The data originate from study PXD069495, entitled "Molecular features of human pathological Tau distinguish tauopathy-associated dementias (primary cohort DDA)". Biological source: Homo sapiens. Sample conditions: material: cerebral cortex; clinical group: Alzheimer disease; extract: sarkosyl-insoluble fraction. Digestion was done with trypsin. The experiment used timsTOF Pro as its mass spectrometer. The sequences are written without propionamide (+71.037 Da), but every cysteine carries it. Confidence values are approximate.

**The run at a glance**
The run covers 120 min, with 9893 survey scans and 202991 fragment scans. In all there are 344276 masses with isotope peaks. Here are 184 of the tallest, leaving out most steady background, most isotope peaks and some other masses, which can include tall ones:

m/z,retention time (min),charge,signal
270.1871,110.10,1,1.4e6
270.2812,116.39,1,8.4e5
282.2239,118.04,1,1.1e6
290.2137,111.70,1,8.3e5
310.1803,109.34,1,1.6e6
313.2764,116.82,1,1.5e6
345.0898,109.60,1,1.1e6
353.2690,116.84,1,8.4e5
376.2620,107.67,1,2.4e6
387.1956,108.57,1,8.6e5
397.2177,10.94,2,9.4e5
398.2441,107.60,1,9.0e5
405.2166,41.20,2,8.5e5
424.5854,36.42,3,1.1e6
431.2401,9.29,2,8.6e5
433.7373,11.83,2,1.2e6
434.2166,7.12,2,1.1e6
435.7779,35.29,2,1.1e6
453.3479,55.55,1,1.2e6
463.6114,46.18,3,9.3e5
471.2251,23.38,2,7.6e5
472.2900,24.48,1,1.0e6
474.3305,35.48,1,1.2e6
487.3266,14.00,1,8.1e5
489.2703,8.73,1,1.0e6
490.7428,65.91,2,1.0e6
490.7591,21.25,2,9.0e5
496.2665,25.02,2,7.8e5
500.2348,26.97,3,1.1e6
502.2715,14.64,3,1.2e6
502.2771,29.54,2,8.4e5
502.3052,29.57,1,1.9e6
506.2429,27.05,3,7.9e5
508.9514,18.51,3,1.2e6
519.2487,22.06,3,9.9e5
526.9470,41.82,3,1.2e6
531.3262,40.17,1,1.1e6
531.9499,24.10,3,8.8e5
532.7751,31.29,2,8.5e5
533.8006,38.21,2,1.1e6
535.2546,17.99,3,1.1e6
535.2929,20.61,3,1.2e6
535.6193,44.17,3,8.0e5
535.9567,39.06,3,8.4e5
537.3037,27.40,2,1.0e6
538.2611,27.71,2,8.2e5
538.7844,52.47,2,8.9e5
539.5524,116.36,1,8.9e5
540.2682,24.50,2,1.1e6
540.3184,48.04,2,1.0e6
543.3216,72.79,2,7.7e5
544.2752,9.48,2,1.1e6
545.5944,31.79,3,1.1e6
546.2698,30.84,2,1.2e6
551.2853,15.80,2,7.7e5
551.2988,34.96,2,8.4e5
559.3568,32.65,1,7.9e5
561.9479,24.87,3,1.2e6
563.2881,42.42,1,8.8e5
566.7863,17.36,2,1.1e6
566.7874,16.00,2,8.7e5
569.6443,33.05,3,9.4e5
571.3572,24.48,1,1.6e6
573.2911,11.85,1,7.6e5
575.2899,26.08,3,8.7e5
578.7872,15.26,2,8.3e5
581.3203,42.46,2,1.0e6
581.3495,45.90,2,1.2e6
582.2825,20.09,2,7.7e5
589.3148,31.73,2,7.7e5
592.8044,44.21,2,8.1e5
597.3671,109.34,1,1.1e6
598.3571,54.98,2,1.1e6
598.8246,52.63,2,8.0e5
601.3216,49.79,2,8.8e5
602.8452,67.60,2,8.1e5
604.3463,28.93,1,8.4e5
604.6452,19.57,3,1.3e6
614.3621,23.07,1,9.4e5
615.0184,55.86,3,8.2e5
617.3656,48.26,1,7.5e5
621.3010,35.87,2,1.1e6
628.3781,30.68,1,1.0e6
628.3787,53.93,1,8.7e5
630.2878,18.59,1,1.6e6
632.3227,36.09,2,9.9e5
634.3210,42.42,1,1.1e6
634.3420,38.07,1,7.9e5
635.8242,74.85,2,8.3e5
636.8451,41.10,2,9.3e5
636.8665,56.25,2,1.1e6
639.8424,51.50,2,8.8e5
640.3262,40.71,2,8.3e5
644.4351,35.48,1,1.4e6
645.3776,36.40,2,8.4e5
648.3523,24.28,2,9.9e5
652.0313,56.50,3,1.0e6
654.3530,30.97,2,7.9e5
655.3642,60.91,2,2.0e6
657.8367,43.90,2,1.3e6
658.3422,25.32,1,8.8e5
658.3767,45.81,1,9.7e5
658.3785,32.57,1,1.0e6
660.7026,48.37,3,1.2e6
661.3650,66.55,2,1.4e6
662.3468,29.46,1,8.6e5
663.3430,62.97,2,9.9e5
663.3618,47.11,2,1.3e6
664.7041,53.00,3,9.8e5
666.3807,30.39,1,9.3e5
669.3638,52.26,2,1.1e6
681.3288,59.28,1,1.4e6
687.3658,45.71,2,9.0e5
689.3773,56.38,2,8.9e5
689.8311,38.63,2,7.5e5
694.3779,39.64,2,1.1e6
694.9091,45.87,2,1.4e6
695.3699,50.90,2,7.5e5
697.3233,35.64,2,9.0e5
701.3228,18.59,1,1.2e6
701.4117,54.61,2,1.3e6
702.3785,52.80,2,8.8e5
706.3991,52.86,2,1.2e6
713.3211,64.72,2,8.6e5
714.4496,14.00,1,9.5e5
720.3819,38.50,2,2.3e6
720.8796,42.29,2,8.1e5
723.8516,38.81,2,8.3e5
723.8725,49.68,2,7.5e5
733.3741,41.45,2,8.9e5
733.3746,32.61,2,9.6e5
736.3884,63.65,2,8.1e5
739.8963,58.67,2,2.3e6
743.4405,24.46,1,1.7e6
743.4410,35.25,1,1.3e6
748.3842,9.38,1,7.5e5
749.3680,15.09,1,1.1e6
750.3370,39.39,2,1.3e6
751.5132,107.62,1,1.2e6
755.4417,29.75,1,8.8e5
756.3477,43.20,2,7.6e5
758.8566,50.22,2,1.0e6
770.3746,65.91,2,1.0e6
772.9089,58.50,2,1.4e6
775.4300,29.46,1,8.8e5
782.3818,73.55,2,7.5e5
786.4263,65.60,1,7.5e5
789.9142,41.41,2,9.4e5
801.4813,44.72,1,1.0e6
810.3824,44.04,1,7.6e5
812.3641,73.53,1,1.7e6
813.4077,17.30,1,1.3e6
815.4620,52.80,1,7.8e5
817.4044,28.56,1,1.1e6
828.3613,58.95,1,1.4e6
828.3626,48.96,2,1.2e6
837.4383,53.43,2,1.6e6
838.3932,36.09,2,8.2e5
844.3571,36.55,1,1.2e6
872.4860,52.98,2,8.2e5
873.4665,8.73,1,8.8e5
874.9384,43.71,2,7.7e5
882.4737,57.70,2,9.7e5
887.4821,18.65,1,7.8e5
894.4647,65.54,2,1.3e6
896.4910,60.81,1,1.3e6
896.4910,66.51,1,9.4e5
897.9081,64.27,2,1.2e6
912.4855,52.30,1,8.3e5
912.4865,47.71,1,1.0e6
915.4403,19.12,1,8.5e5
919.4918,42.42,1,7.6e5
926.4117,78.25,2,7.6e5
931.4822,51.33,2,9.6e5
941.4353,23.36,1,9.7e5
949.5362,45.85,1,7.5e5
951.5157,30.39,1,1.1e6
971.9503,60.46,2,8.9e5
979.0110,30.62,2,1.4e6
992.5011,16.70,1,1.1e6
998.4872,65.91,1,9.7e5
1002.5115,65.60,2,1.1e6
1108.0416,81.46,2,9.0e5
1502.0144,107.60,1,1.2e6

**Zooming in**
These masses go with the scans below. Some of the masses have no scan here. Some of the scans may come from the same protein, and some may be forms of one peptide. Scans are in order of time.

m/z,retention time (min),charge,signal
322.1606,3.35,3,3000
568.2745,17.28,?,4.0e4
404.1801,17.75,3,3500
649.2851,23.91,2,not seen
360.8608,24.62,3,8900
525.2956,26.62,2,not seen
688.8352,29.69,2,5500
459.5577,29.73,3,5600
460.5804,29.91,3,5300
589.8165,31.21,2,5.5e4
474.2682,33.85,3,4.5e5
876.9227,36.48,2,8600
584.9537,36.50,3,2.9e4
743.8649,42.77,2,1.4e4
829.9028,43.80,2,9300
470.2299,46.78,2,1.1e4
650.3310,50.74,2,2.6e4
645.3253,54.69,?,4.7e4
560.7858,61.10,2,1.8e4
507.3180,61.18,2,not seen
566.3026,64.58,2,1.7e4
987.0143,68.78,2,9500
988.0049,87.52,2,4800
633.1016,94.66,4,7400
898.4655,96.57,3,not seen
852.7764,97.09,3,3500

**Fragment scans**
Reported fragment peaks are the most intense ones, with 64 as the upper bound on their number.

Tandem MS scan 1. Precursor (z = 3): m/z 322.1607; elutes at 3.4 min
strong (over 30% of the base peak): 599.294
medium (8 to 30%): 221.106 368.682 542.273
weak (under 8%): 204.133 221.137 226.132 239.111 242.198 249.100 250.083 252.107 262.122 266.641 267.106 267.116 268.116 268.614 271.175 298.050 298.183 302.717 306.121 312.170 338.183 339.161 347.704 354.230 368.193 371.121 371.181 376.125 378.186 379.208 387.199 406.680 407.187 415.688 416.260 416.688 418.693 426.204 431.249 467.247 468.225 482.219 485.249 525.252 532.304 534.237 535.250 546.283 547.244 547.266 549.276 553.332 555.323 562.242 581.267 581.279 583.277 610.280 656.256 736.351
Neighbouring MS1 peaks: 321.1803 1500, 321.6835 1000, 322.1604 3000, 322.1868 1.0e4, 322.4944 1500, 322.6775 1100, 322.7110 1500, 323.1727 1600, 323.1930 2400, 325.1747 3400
Call: VEHGGFYR [99%]
Protein: Cytoplasmic dynein 1 heavy chain 1 (DYNC1H1, Q14204)
Marked peaks: y2+ = 338.183; y6++ = 368.682; y3-NH3+ = 468.225; y3+ = 485.249; y4-NH3+ = 525.252; y4+ = 542.273; y5+ = 599.294; y6+ = 736.351

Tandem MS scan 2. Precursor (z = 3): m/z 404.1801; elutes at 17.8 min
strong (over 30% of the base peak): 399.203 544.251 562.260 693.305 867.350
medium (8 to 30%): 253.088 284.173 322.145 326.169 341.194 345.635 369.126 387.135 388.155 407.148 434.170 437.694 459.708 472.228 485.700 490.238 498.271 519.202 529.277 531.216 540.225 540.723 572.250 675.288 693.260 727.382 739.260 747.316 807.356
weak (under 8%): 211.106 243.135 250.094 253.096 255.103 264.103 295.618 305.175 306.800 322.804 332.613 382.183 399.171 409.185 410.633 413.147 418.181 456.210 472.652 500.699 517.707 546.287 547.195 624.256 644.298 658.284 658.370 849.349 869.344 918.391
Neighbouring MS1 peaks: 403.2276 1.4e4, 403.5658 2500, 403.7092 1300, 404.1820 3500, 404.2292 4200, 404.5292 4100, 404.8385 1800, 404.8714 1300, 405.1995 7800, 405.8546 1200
Call: LETCMYDHK [99%]
Protein: Cytoplasmic dynein 1 heavy chain 1 (DYNC1H1, Q14204)
Marked peaks: b2+ = 243.135; DH internal = 253.096; y2+ = 284.173; b3-H2O+ = 326.169; y3+ = 399.203; y8-H2O++ = 540.225; y8-H2O++ 13C = 540.723; y4-H2O+ = 544.251; MYDH internal = 547.195; y4+ = 562.260; y5-H2O+ = 675.288; y5+ = 693.305; y6-H2O+ = 849.349; y6+ = 867.350

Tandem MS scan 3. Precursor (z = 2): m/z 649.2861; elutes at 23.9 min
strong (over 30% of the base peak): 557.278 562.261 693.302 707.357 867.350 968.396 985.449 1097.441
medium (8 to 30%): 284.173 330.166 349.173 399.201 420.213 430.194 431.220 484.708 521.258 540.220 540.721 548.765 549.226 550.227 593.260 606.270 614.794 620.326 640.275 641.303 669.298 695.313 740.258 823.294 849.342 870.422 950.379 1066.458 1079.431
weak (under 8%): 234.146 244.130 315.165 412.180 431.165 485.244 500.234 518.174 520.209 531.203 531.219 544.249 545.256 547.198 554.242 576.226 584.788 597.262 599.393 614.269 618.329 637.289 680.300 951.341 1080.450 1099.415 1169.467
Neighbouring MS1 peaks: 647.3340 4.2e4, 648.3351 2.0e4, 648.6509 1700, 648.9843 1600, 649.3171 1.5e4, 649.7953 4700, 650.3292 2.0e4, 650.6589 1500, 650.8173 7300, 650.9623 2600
Compared with scan 2, the neutral mass is about 87.04 Da heavier. Recurring here: that scan's y2+, y3+, y4+, y5+ and y6+. Moved by the same mass: that scan's b2+ to 330.166 (b3+ here).
Call: SLETCMYDHK [99%]
Protein: Cytoplasmic dynein 1 heavy chain 1 (DYNC1H1, Q14204)
Marked peaks: y2+ = 284.173; b3+ = 330.166; y3+ = 399.201; b4+ = 431.220; y7++ = 484.708; y8-H2O++ = 540.220; y8-H2O++ 13C = 540.721; y4-H2O+ = 544.249; MYDH internal = 547.198; y8++ = 549.226; y4+ = 562.261; b9++ = 576.226; y9-NH3++ = 597.262; prec-H2O++ = 640.275; y5+ = 693.302; y6-H2O+ = 849.342; y6+ = 867.350; y7-H2O+ = 950.379; y7+ = 968.396; y8-H2O+ = 1079.431; y8+ = 1097.441

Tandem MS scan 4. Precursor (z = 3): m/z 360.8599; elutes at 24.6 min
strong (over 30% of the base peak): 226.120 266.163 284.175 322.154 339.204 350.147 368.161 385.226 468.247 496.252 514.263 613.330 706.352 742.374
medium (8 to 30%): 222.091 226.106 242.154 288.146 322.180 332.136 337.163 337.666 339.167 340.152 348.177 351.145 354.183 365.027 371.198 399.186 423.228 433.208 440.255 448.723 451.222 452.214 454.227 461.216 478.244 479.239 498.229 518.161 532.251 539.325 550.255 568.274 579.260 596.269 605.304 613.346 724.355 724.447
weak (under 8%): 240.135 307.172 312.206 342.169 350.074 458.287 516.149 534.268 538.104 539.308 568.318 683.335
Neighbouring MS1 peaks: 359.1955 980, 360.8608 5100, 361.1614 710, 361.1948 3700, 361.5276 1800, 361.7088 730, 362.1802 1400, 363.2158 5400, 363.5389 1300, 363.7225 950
Call: PQIEVETHK [99%]
Protein: Cytoplasmic dynein 1 heavy chain 1 (DYNC1H1, Q14204)
Marked peaks: b2+ = 226.120; y2-H2O+ = 266.163; y2+ = 284.175; y5++ = 307.172; b3-NH3+ = 322.180; b3+ = 339.204; ETH-H2O internal = 350.147; ETH internal = 368.161; y3+ = 385.226; a4+ = 440.255; b4-NH3+ = 451.222; b4+ = 468.247; y4-H2O+ = 496.252; y4+ = 514.263; y5+ = 613.330; y6-H2O+ = 724.355; y6+ = 742.374

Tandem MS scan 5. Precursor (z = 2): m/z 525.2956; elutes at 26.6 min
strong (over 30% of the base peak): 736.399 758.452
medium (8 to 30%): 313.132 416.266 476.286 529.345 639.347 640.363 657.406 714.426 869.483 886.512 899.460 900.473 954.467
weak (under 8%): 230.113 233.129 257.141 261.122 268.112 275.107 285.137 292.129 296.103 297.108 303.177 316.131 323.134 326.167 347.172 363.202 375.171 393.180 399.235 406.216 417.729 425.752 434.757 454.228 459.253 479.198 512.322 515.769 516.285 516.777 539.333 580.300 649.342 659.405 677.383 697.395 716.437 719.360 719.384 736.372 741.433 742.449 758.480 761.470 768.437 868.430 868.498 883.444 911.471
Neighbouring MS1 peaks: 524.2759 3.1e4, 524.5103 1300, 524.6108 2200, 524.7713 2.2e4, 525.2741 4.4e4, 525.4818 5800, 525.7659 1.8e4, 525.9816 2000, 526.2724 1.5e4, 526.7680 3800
Call: YQTQLIQR [99%]
Protein: Cytoplasmic dynein 1 heavy chain 1 (DYNC1H1, Q14204)
Marked peaks: QT internal = 230.113; b2-NH3+ = 275.107; b2+ = 292.129; y2+ = 303.177; b3-H2O+ = 375.171; b3+ = 393.180; y3-NH3+ = 399.235; y3+ = 416.266; y7-H2O++ = 434.757; y4-NH3+ = 512.322; prec-H2O++ = 516.285; prec-NH3++ = 516.777; y4+ = 529.345; y5+ = 657.406; y6-NH3+ = 741.433; y6+ = 758.452; y7-H2O+ = 868.498; y7-NH3+ = 869.483; y7+ = 886.512

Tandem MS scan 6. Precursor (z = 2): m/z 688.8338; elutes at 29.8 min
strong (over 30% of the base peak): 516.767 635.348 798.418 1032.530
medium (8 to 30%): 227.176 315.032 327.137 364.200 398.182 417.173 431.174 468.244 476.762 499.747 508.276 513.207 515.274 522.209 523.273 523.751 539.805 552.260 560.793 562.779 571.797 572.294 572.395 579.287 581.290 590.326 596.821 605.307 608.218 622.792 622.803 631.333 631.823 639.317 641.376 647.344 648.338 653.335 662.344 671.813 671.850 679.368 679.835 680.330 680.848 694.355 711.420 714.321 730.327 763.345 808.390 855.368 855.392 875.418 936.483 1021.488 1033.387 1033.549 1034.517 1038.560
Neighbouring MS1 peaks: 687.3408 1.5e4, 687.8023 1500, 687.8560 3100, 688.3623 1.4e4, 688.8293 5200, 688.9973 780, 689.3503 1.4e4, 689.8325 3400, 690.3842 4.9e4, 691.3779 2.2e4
Call: DTQPHYIYSPR [99%]
Protein: Cytoplasmic dynein 1 heavy chain 1 (DYNC1H1, Q14204)
Marked peaks: PHY internal = 398.182; y7++ = 468.244; y8++ = 516.767; y9-H2O++ = 571.797; y9-NH3++ = 572.294; y10-NH3++ = 622.803; y5+ = 635.348; prec-H2O++ = 679.835; prec-NH3++ = 680.330; y6+ = 798.418; b7+ = 855.392; y8+ = 1032.530

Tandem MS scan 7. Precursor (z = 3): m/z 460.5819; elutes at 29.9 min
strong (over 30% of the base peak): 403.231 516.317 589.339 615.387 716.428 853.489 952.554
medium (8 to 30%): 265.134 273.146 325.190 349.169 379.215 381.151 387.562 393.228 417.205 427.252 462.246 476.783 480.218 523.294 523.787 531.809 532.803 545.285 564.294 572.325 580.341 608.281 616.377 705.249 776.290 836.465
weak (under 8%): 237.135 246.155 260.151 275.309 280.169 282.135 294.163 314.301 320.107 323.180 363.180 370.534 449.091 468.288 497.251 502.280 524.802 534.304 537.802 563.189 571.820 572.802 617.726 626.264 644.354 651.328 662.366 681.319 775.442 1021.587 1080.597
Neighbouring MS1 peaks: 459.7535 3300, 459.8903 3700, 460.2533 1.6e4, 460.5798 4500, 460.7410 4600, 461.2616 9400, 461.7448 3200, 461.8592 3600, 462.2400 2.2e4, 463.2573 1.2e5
Call: SDPQVHTVLVER [99%]
Protein: Cytoplasmic dynein 1 heavy chain 1 (DYNC1H1, Q14204)
Marked peaks: VH internal = 237.135; y10+++ = 393.228; y3+ = 403.231; y7++ = 427.252; PQVH internal = 462.246; y8++ = 476.783; y4+ = 516.317; y9-H2O++ = 531.809; y10-H2O++ = 580.341; y10++ = 589.339; y5+ = 615.387; PQVHTV internal = 662.366; y6+ = 716.428; y7-NH3+ = 836.465; y7+ = 853.489; y8+ = 952.554; y9+ = 1080.597

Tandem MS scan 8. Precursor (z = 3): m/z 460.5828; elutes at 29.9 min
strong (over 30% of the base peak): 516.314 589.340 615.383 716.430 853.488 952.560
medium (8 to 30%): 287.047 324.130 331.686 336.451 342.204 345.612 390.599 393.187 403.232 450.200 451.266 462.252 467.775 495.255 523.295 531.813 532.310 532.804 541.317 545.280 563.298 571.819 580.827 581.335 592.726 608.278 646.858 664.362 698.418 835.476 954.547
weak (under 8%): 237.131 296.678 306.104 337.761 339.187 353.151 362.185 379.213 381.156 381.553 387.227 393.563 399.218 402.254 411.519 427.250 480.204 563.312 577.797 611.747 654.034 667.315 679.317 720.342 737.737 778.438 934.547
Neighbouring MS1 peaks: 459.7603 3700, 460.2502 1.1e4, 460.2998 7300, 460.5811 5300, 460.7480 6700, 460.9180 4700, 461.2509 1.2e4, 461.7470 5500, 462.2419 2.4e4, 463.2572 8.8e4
Same precursor as scan 7 and at about the same time. The peaks in common include that scan's y3+, y4+, y5+, y6+, y7+, y7++, y8+ and y10++.
Call: SDPQVHTVLVER [99%]
Protein: Cytoplasmic dynein 1 heavy chain 1 (DYNC1H1, Q14204)
Marked peaks: LVE internal = 342.204; y3+ = 403.232; y7++ = 427.250; HTVL internal = 451.266; y8-H2O++ = 467.775; y4+ = 516.314; y9-H2O++ = 531.813; y9-H2O++ 13C = 532.310; PQVHT internal = 563.298; y10-NH3++ = 580.827; y10++ = 589.340; y5+ = 615.383; y11++ = 646.858; y6-H2O+ = 698.418; y6+ = 716.430; y7-H2O+ = 835.476; y7+ = 853.488; y8-H2O+ = 934.547; y8+ = 952.560

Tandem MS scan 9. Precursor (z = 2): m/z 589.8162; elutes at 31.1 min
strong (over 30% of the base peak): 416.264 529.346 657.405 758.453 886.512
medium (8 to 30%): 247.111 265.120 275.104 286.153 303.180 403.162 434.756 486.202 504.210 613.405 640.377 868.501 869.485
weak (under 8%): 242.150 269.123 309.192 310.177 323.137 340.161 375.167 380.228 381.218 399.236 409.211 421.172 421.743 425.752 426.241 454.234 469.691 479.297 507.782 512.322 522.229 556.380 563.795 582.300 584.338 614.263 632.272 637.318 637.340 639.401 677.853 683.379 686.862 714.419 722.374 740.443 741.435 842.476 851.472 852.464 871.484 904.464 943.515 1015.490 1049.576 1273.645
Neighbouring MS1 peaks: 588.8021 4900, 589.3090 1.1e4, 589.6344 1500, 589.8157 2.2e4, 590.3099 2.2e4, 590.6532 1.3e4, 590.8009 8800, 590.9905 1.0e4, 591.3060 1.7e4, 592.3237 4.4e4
Against scan 5, the neutral mass is about 129.04 Da heavier. The peaks in common include that scan's y2+, y3+, y4+, y5+, y6+ and y7+. Shifted by that mass: that scan's b2+ to 421.172 (b3+ here).
Call: EYQTQLIQR [99%]
Protein: Cytoplasmic dynein 1 heavy chain 1 (DYNC1H1, Q14204)
Marked peaks: QL internal = 242.150; a2+ = 265.120; b2-H2O+ = 275.104; y2-NH3+ = 286.153; y2+ = 303.180; y3-NH3+ = 399.236; b3-H2O+ = 403.162; y3+ = 416.264; b3+ = 421.172; y7-H2O++ = 434.756; b4-H2O+ = 504.210; y4-NH3+ = 512.322; y4+ = 529.346; b5-H2O+ = 632.272; y5-NH3+ = 640.377; y5+ = 657.405; y6-H2O+ = 740.443; y6+ = 758.453; y7-H2O+ = 868.501; y7-NH3+ = 869.485; y7+ = 886.512; y8+ = 1049.576
Probably co-isolated: QVVAVTGDGTNDGPALKK [z=3] - y5+ = 556.380; y6+ = 613.405; y8+ = 842.476; y13+ = 1273.645

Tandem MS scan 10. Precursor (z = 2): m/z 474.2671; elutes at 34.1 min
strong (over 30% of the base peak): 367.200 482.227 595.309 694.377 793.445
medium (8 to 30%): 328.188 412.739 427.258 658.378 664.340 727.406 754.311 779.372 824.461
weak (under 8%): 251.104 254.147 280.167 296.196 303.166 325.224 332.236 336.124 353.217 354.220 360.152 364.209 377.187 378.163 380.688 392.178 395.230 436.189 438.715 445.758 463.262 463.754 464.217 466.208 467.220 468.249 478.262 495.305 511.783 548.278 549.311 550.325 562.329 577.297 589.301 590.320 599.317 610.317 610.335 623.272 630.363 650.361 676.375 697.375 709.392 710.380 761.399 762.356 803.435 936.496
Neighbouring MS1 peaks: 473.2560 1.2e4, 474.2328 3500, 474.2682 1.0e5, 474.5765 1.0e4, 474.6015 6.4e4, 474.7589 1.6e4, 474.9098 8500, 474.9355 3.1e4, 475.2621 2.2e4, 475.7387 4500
Call: GPVVIDYGK [99%]
Protein: Cytoplasmic dynein 1 heavy chain 1 (DYNC1H1, Q14204)
Marked peaks: b3+ = 254.147; PVV internal = 296.196; a4+ = 325.224; VID internal = 328.188; b4+ = 353.217; y3+ = 367.200; VVID internal = 427.258; y8++ = 445.758; y4-H2O+ = 464.217; y4+ = 482.227; y5-H2O+ = 577.297; y5+ = 595.309; y6-H2O+ = 676.375; y6+ = 694.377; y7+ = 793.445

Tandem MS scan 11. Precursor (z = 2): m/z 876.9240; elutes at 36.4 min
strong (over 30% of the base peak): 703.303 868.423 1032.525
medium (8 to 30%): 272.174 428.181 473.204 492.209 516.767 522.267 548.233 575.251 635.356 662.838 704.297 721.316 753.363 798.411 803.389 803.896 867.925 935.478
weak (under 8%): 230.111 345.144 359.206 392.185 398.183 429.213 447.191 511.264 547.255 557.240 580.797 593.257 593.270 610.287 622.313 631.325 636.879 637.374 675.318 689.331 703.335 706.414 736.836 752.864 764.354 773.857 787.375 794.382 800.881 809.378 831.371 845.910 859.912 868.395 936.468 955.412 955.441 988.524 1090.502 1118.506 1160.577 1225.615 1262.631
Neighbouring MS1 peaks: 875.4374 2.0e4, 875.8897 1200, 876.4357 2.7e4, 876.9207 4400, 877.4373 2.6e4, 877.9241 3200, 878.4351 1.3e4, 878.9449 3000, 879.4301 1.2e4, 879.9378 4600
Relative to scan 6, this peptide measures about 376.18 Da heavier. Shared peaks include scan 6's y5+, y6+, y8+ and y8++.
Call: FTQDTQPHYIYSPR [99%]
Protein: Cytoplasmic dynein 1 heavy chain 1 (DYNC1H1, Q14204)
Marked peaks: y2+ = 272.174; TQD internal = 345.144; y3+ = 359.206; PHY internal = 398.183; QDTQ internal = 473.204; b4+ = 492.209; PHYI internal = 511.264; y8++ = 516.767; y4+ = 522.267; b5-H2O+ = 575.251; y9++ = 580.797; b5+ = 593.257; y10-H2O++ = 622.313; y10++ = 631.325; y5+ = 635.356; b6-H2O+ = 703.303; b6-NH3+ = 704.297; b6+ = 721.316; y12++ = 752.864; y13-H2O++ = 794.382; y6+ = 798.411; y13++ = 803.389; y13++ 13C = 803.896; prec-H2O++ = 867.925; prec-NH3++ = 868.395; y7+ = 935.478; b8+ = 955.441; y8+ = 1032.525; a9+ = 1090.502; b9+ = 1118.506; y9+ = 1160.577

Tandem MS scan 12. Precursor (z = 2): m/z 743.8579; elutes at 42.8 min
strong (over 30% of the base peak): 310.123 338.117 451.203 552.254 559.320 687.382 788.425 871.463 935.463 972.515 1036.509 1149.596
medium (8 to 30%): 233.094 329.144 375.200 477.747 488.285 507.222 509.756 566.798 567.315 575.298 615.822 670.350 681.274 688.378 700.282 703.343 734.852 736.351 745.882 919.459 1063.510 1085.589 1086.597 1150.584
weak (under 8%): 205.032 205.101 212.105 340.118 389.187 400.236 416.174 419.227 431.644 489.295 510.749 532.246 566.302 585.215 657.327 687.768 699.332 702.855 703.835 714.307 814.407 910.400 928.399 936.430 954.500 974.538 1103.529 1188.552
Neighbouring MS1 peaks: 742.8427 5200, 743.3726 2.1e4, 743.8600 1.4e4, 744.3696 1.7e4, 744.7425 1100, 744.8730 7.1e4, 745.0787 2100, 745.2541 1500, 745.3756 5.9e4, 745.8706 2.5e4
Call: CYLTM(+15.99)TQALEAR [99%]
Protein: Cytoplasmic dynein 1 heavy chain 1 (DYNC1H1, Q14204)
Marked peaks: a2+ = 310.123; b2+ = 338.117; y3+ = 375.200; b3+ = 451.203; y4+ = 488.285; y9-H2O++ = 509.756; b4+ = 552.254; y5+ = 559.320; y10-H2O++ = 566.302; y10++ = 575.298; y6-NH3+ = 670.350; b5-H2O+ = 681.274; y6+ = 687.382; prec-H2O++ = 734.852; y7+ = 788.425; y8-CH4SO+ = 871.463; b7+ = 928.399; y8+ = 935.463; y9-CH4SO+ = 972.515; y9+ = 1036.509; y10+ = 1149.596

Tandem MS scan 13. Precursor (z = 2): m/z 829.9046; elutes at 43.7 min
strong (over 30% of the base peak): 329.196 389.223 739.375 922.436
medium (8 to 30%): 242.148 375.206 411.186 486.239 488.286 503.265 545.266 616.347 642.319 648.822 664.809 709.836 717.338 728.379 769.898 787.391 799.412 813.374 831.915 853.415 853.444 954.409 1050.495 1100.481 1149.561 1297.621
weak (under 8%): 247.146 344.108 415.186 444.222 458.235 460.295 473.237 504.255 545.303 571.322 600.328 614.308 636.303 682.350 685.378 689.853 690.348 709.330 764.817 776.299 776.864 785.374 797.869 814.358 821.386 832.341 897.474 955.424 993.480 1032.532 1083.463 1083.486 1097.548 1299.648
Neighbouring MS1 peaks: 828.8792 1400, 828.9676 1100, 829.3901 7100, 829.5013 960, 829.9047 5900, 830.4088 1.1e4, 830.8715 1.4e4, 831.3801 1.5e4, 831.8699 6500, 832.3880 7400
Call: no peptide assigned

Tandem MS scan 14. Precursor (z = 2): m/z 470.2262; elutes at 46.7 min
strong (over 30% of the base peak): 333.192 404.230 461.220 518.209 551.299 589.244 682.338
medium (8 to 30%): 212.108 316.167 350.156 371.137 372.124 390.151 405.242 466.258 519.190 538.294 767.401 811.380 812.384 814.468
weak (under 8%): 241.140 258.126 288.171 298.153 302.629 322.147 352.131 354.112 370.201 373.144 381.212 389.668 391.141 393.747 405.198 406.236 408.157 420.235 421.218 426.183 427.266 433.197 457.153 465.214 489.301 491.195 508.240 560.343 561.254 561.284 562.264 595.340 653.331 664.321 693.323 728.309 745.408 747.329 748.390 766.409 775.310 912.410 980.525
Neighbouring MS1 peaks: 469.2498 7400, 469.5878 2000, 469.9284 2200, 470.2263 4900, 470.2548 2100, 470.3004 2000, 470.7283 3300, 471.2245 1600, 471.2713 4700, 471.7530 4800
Call: QEMFAWK [99%]
Protein: Cytoplasmic dynein 1 heavy chain 1 (DYNC1H1, Q14204)
Marked peaks: AW internal = 258.126; y2-NH3+ = 316.167; y2+ = 333.192; MFA internal = 350.156; b3-H2O+ = 371.137; b3-NH3+ = 372.124; EMF-H2O internal = 390.151; y3+ = 404.230; EMF internal = 408.157; prec-H2O++ = 461.220; b4-H2O+ = 518.209; b4-NH3+ = 519.190; y4+ = 551.299; b5-H2O+ = 589.244; y5+ = 682.338; y6+ = 811.380

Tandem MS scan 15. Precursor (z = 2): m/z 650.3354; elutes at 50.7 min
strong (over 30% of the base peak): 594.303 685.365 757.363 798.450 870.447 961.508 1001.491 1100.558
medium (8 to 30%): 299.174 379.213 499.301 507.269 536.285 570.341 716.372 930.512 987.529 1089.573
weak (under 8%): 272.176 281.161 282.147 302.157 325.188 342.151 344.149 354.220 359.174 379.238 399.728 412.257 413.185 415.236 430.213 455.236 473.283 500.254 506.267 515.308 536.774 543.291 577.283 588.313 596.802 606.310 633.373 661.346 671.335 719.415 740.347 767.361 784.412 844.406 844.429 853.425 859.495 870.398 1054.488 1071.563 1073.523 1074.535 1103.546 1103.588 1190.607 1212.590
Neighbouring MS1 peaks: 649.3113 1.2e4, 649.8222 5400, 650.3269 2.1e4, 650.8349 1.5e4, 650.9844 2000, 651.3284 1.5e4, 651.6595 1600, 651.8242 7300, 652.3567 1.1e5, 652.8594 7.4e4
Call: AQVMLYSQGFR [99%]
Protein: Cytoplasmic dynein 1 heavy chain 1 (DYNC1H1, Q14204)
Marked peaks: b3-H2O+ = 281.161; b3-NH3+ = 282.147; b3+ = 299.174; QVM internal = 359.174; y3+ = 379.213; b4-NH3+ = 413.185; b4+ = 430.213; y4+ = 507.269; b5+ = 543.291; y5-NH3+ = 577.283; y5+ = 594.303; y6-NH3+ = 740.347; y6+ = 757.363; y7-NH3+ = 853.425; y7+ = 870.447; y8+ = 1001.491; y9+ = 1100.558

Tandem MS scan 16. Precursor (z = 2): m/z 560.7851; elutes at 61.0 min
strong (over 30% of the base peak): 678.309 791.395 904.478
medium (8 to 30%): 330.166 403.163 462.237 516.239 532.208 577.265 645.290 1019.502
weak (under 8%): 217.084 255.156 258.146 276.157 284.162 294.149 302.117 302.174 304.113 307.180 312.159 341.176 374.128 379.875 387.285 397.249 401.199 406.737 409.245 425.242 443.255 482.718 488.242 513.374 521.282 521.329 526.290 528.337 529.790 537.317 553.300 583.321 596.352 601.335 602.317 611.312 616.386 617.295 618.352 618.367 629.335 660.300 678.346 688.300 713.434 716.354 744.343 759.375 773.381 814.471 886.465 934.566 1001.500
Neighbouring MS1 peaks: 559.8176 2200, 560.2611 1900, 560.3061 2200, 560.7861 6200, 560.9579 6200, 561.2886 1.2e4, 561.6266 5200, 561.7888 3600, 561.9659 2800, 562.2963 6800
Call: TDLLTDWEK [99%]
Protein: Cytoplasmic dynein 1 heavy chain 1 (DYNC1H1, Q14204)
Marked peaks: b2+ = 217.084; y2-H2O+ = 258.146; y2+ = 276.157; DW internal = 302.117; a3+ = 302.174; b3-H2O+ = 312.159; b3+ = 330.166; TDW internal = 403.163; b4-H2O+ = 425.242; b4+ = 443.255; y3+ = 462.237; b5-H2O+ = 526.290; TDWE internal = 532.208; y4+ = 577.265; y5-H2O+ = 660.300; y5+ = 678.309; y6-H2O+ = 773.381; y6+ = 791.395; y7-H2O+ = 886.465; y7+ = 904.478; y8-H2O+ = 1001.500; y8+ = 1019.502

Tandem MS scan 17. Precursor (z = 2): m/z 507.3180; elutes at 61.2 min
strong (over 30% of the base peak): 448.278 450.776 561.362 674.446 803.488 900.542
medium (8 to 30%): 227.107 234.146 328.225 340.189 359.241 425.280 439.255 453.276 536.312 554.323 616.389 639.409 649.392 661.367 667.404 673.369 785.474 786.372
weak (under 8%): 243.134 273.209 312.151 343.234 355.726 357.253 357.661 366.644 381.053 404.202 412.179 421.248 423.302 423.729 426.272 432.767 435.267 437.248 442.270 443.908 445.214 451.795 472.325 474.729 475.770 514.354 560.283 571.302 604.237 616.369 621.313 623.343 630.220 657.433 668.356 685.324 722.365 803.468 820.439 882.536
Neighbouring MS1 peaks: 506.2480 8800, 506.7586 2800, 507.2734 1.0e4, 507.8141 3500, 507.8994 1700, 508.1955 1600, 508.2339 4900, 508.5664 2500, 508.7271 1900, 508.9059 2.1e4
Call: LPEIITLSK [99%]
Protein: Cytoplasmic dynein 1 heavy chain 1 (DYNC1H1, Q14204)
Marked peaks: y2+ = 234.146; EI internal = 243.134; IIT internal = 328.225; b3+ = 340.189; a4+ = 425.280; y4+ = 448.278; y8++ = 450.776; b4+ = 453.276; PEIIT internal = 554.323; y5+ = 561.362; a6+ = 639.409; b6-H2O+ = 649.392; b6+ = 667.404; y6+ = 674.446; y7-H2O+ = 785.474; y7+ = 803.488; y8-H2O+ = 882.536; y8+ = 900.542

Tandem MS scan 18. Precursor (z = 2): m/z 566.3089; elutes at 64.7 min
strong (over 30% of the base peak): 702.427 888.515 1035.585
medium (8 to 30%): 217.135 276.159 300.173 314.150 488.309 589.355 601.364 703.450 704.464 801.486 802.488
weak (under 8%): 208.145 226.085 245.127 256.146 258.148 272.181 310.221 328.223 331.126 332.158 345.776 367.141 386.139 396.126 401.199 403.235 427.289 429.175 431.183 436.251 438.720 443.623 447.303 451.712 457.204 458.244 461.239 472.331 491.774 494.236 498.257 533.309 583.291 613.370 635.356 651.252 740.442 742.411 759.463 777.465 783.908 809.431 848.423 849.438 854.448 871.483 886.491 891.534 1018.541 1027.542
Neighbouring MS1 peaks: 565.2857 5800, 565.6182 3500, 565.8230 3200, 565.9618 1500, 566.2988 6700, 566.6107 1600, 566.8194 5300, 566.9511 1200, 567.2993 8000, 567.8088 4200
Call: NEWLTLVEK [99%]
Protein: Cytoplasmic dynein 1 heavy chain 1 (DYNC1H1, Q14204)
Marked peaks: b2-H2O+ = 226.085; y2-H2O+ = 258.148; y2+ = 276.159; LTL internal = 328.223; LTLV internal = 427.289; y7-NH3++ = 436.251; y4+ = 488.309; y5+ = 589.355; y6+ = 702.427; y7-NH3+ = 871.483; y7+ = 888.515

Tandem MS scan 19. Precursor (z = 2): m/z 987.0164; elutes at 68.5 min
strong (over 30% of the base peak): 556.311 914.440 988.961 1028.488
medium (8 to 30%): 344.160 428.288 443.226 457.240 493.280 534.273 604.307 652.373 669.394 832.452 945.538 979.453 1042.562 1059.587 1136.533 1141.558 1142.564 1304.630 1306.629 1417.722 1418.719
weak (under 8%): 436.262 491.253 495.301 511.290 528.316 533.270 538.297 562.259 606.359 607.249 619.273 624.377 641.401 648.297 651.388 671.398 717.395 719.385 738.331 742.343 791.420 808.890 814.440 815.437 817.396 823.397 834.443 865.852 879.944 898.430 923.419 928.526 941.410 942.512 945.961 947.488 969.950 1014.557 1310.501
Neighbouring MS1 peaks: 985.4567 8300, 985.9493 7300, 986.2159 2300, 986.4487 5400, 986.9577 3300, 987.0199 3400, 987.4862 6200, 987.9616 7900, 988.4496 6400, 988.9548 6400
Call: ITNQVIYLNPPIEECR [99%]
Protein: Cytoplasmic dynein 1 heavy chain 1 (DYNC1H1, Q14204)
Marked peaks: TNQV internal = 443.226; b4+ = 457.240; a5+ = 528.316; b5-H2O+ = 538.297; b5+ = 556.311; y4+ = 607.249; a6+ = 641.401; b6-H2O+ = 651.388; b6-NH3+ = 652.373; b6+ = 669.394; b7-H2O+ = 814.440; b7-NH3+ = 815.437; y6+ = 817.396; b7+ = 832.452; y14++ = 879.944; y7+ = 914.440; b8-NH3+ = 928.526; b8+ = 945.538; y8+ = 1028.488; b9-NH3+ = 1042.562; b9+ = 1059.587; y9+ = 1141.558; y9+ 13C = 1142.564; y10+ = 1304.630; y11+ = 1417.722; y11+ 13C = 1418.719

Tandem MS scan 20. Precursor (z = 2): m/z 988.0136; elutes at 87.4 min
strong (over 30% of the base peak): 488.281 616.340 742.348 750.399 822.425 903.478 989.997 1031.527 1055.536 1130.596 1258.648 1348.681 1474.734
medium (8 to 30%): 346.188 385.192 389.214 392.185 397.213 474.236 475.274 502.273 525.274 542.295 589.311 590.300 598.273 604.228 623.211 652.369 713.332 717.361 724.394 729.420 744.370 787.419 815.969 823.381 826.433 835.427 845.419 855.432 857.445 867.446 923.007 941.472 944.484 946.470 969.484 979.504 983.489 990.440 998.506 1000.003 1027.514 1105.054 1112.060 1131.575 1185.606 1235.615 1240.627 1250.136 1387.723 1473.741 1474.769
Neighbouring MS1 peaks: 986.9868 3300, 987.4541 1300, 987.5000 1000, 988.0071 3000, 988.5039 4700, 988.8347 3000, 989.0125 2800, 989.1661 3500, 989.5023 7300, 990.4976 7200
Call: MLSAVSQQVQCIQEALR [99%]
Protein: Cytoplasmic dynein 1 heavy chain 1 (DYNC1H1, Q14204)
Marked peaks: b4-H2O+ = 385.192; y4+ = 488.281; b5+ = 502.273; b6+ = 589.311; y5+ = 616.340; b7+ = 717.361; y6+ = 729.420; y14++ = 822.425; b8+ = 845.419; y15-NH3++ = 857.445; y7+ = 903.478; b9+ = 944.484; prec-NH3++ = 979.504; y8+ = 1031.527; b10-NH3+ = 1055.536; y9+ = 1130.596; y10-H2O+ = 1240.627; y10+ = 1258.648; y12+ = 1473.741; y12+ 13C = 1474.734

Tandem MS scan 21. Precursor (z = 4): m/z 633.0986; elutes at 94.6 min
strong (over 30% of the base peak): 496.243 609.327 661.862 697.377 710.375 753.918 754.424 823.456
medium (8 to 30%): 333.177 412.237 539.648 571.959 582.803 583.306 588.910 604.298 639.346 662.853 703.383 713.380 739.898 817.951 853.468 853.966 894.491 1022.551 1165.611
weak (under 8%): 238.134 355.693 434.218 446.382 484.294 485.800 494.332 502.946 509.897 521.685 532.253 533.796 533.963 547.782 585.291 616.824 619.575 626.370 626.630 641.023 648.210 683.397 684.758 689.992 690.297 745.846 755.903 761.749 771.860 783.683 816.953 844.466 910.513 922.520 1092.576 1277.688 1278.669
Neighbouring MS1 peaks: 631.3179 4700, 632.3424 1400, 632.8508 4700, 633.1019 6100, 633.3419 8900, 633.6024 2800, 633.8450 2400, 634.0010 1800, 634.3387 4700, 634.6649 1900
Call: TKPVTGNLRPEEALQALTIYEGK picked at isotope +1 [90%]
Protein: Cytoplasmic dynein 1 heavy chain 1 (DYNC1H1, Q14204)
Marked peaks: y3+ = 333.177; y6++ = 355.693; y7++ = 412.237; b9++ = 484.294; y4+ = 496.243; b14+++ = 502.946; y5+ = 609.327; b12++ = 661.862; b13++ = 697.377; y6+ = 710.375; b14++ = 753.918; b14++ 13C = 754.424; b15++ = 817.951; y7+ = 823.456; b16-H2O++ = 844.466; b16++ = 853.468; b16++ 13C = 853.966; y8+ = 894.491; y9+ = 1022.551; y20-H2O++ = 1092.576

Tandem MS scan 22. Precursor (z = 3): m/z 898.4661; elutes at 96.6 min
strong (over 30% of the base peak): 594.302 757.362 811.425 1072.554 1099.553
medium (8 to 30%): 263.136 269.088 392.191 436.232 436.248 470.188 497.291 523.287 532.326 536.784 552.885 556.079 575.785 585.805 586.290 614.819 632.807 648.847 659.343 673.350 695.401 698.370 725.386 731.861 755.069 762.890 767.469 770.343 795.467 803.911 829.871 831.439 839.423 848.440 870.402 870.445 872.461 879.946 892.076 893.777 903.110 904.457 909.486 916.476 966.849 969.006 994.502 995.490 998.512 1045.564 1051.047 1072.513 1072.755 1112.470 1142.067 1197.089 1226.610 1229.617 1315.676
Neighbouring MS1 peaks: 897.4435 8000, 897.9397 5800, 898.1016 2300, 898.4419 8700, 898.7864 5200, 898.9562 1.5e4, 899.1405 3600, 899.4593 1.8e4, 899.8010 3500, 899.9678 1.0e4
Call: HVPVVYVDYPGPASLTQIYGTFNR [99%]
Protein: Cytoplasmic dynein 1 heavy chain 1 (DYNC1H1, Q14204)
Marked peaks: y3+ = 436.232; PGPASL internal = 523.287; b5+ = 532.326; b9++ = 536.784; y5+ = 594.302; b6+ = 695.401; y13-H2O++ = 725.386; y6+ = 757.362; y14++ = 762.890; y15++ = 811.425; b16-H2O++ = 839.423; b16++ = 848.440; y7+ = 870.445; b8+ = 909.486; b18++ = 969.006; y8+ = 998.512; y19-H2O++ = 1072.513; b9+ = 1072.554; y9+ = 1099.553; b11+ = 1226.610

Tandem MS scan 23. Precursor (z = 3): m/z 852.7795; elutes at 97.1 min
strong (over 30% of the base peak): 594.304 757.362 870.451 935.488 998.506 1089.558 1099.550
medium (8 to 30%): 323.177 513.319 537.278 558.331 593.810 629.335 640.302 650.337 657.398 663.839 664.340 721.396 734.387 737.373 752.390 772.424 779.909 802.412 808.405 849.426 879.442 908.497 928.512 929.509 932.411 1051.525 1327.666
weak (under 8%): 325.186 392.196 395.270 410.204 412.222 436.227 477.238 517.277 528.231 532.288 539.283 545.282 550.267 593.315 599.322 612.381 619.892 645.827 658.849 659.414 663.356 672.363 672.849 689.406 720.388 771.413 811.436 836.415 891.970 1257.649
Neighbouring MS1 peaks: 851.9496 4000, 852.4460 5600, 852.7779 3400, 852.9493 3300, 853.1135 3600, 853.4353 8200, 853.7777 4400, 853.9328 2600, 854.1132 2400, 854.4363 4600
Against scan 22, this peptide measures about 137.06 Da lighter. Recurring here: scan 22's y3+, y5+, y6+, y7+, y8+, y9+ and y15++. Moved by the same mass: scan 22's b5+ to 395.270 (b4+ here), b6+ to 558.331 (b5+ here), b8+ to 772.424 (b7+ here), b9+ to 935.488 (b8+ here), b11+ to 1089.558 (b10+ here).
Call: VPVVYVDYPGPASLTQIYGTFNR [98%]
Protein: Cytoplasmic dynein 1 heavy chain 1 (DYNC1H1, Q14204)
Marked peaks: b4+ = 395.270; PGPAS internal = 410.204; y3+ = 436.227; VYVD internal = 477.238; y4+ = 537.278; b5+ = 558.331; y5+ = 594.304; y11++ = 650.337; b6+ = 657.398; y13++ = 734.387; y6+ = 757.362; b7+ = 772.424; y15-H2O++ = 802.412; y15++ = 811.436; y7+ = 870.451; b8+ = 935.488; y8+ = 998.506; b10+ = 1089.558; y9+ = 1099.550; b12+ = 1257.649

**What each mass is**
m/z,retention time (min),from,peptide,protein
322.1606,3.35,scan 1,VEHGGFYR,DYNC1H1
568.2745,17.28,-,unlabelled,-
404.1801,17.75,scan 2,LETCMYDHK,DYNC1H1
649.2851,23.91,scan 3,SLETCMYDHK,DYNC1H1
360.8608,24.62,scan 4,PQIEVETHK,DYNC1H1
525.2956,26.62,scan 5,YQTQLIQR,DYNC1H1
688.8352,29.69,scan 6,DTQPHYIYSPR,DYNC1H1
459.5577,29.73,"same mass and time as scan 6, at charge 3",DTQPHYIYSPR,DYNC1H1
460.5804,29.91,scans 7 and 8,SDPQVHTVLVER,DYNC1H1
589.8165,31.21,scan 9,EYQTQLIQR,DYNC1H1
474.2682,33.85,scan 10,GPVVIDYGK,DYNC1H1
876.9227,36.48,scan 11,FTQDTQPHYIYSPR,DYNC1H1
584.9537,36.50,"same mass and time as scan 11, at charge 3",FTQDTQPHYIYSPR,DYNC1H1
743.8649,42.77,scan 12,CYLTM(+15.99)TQALEAR,DYNC1H1
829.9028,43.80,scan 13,unlabelled,-
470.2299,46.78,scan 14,QEMFAWK,DYNC1H1
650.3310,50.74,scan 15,AQVMLYSQGFR,DYNC1H1
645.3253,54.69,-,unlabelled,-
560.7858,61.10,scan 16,TDLLTDWEK,DYNC1H1
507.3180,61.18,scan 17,LPEIITLSK,DYNC1H1
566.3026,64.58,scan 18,NEWLTLVEK,DYNC1H1
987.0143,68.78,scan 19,ITNQVIYLNPPIEECR,DYNC1H1
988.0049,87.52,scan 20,MLSAVSQQVQCIQEALR,DYNC1H1
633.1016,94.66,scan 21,TKPVTGNLRPEEALQALTIYEGK picked at isotope +1,DYNC1H1
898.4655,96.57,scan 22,HVPVVYVDYPGPASLTQIYGTFNR,DYNC1H1
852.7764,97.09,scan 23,VPVVYVDYPGPASLTQIYGTFNR,DYNC1H1

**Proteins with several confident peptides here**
- Scans 1, 2, 3, 4, 5, 6, 7, 8, 9, 10, 11, 12, 14, 15, 16, 17, 18, 19, 20, 21, 22 and 23: 21 peptides of Cytoplasmic dynein 1 heavy chain 1 (DYNC1H1, Q14204). These scans cover residues 70-81, 603-611, 740-748, 863-872, 964-979, 984-990, 1103-1111, 1255-1286, 1699-1707, 1888-1899, 1967-1983, 2050-2060, 2553-2561, 2687-2694, 2730-2753 and 2784-2797 of its 4646 residues.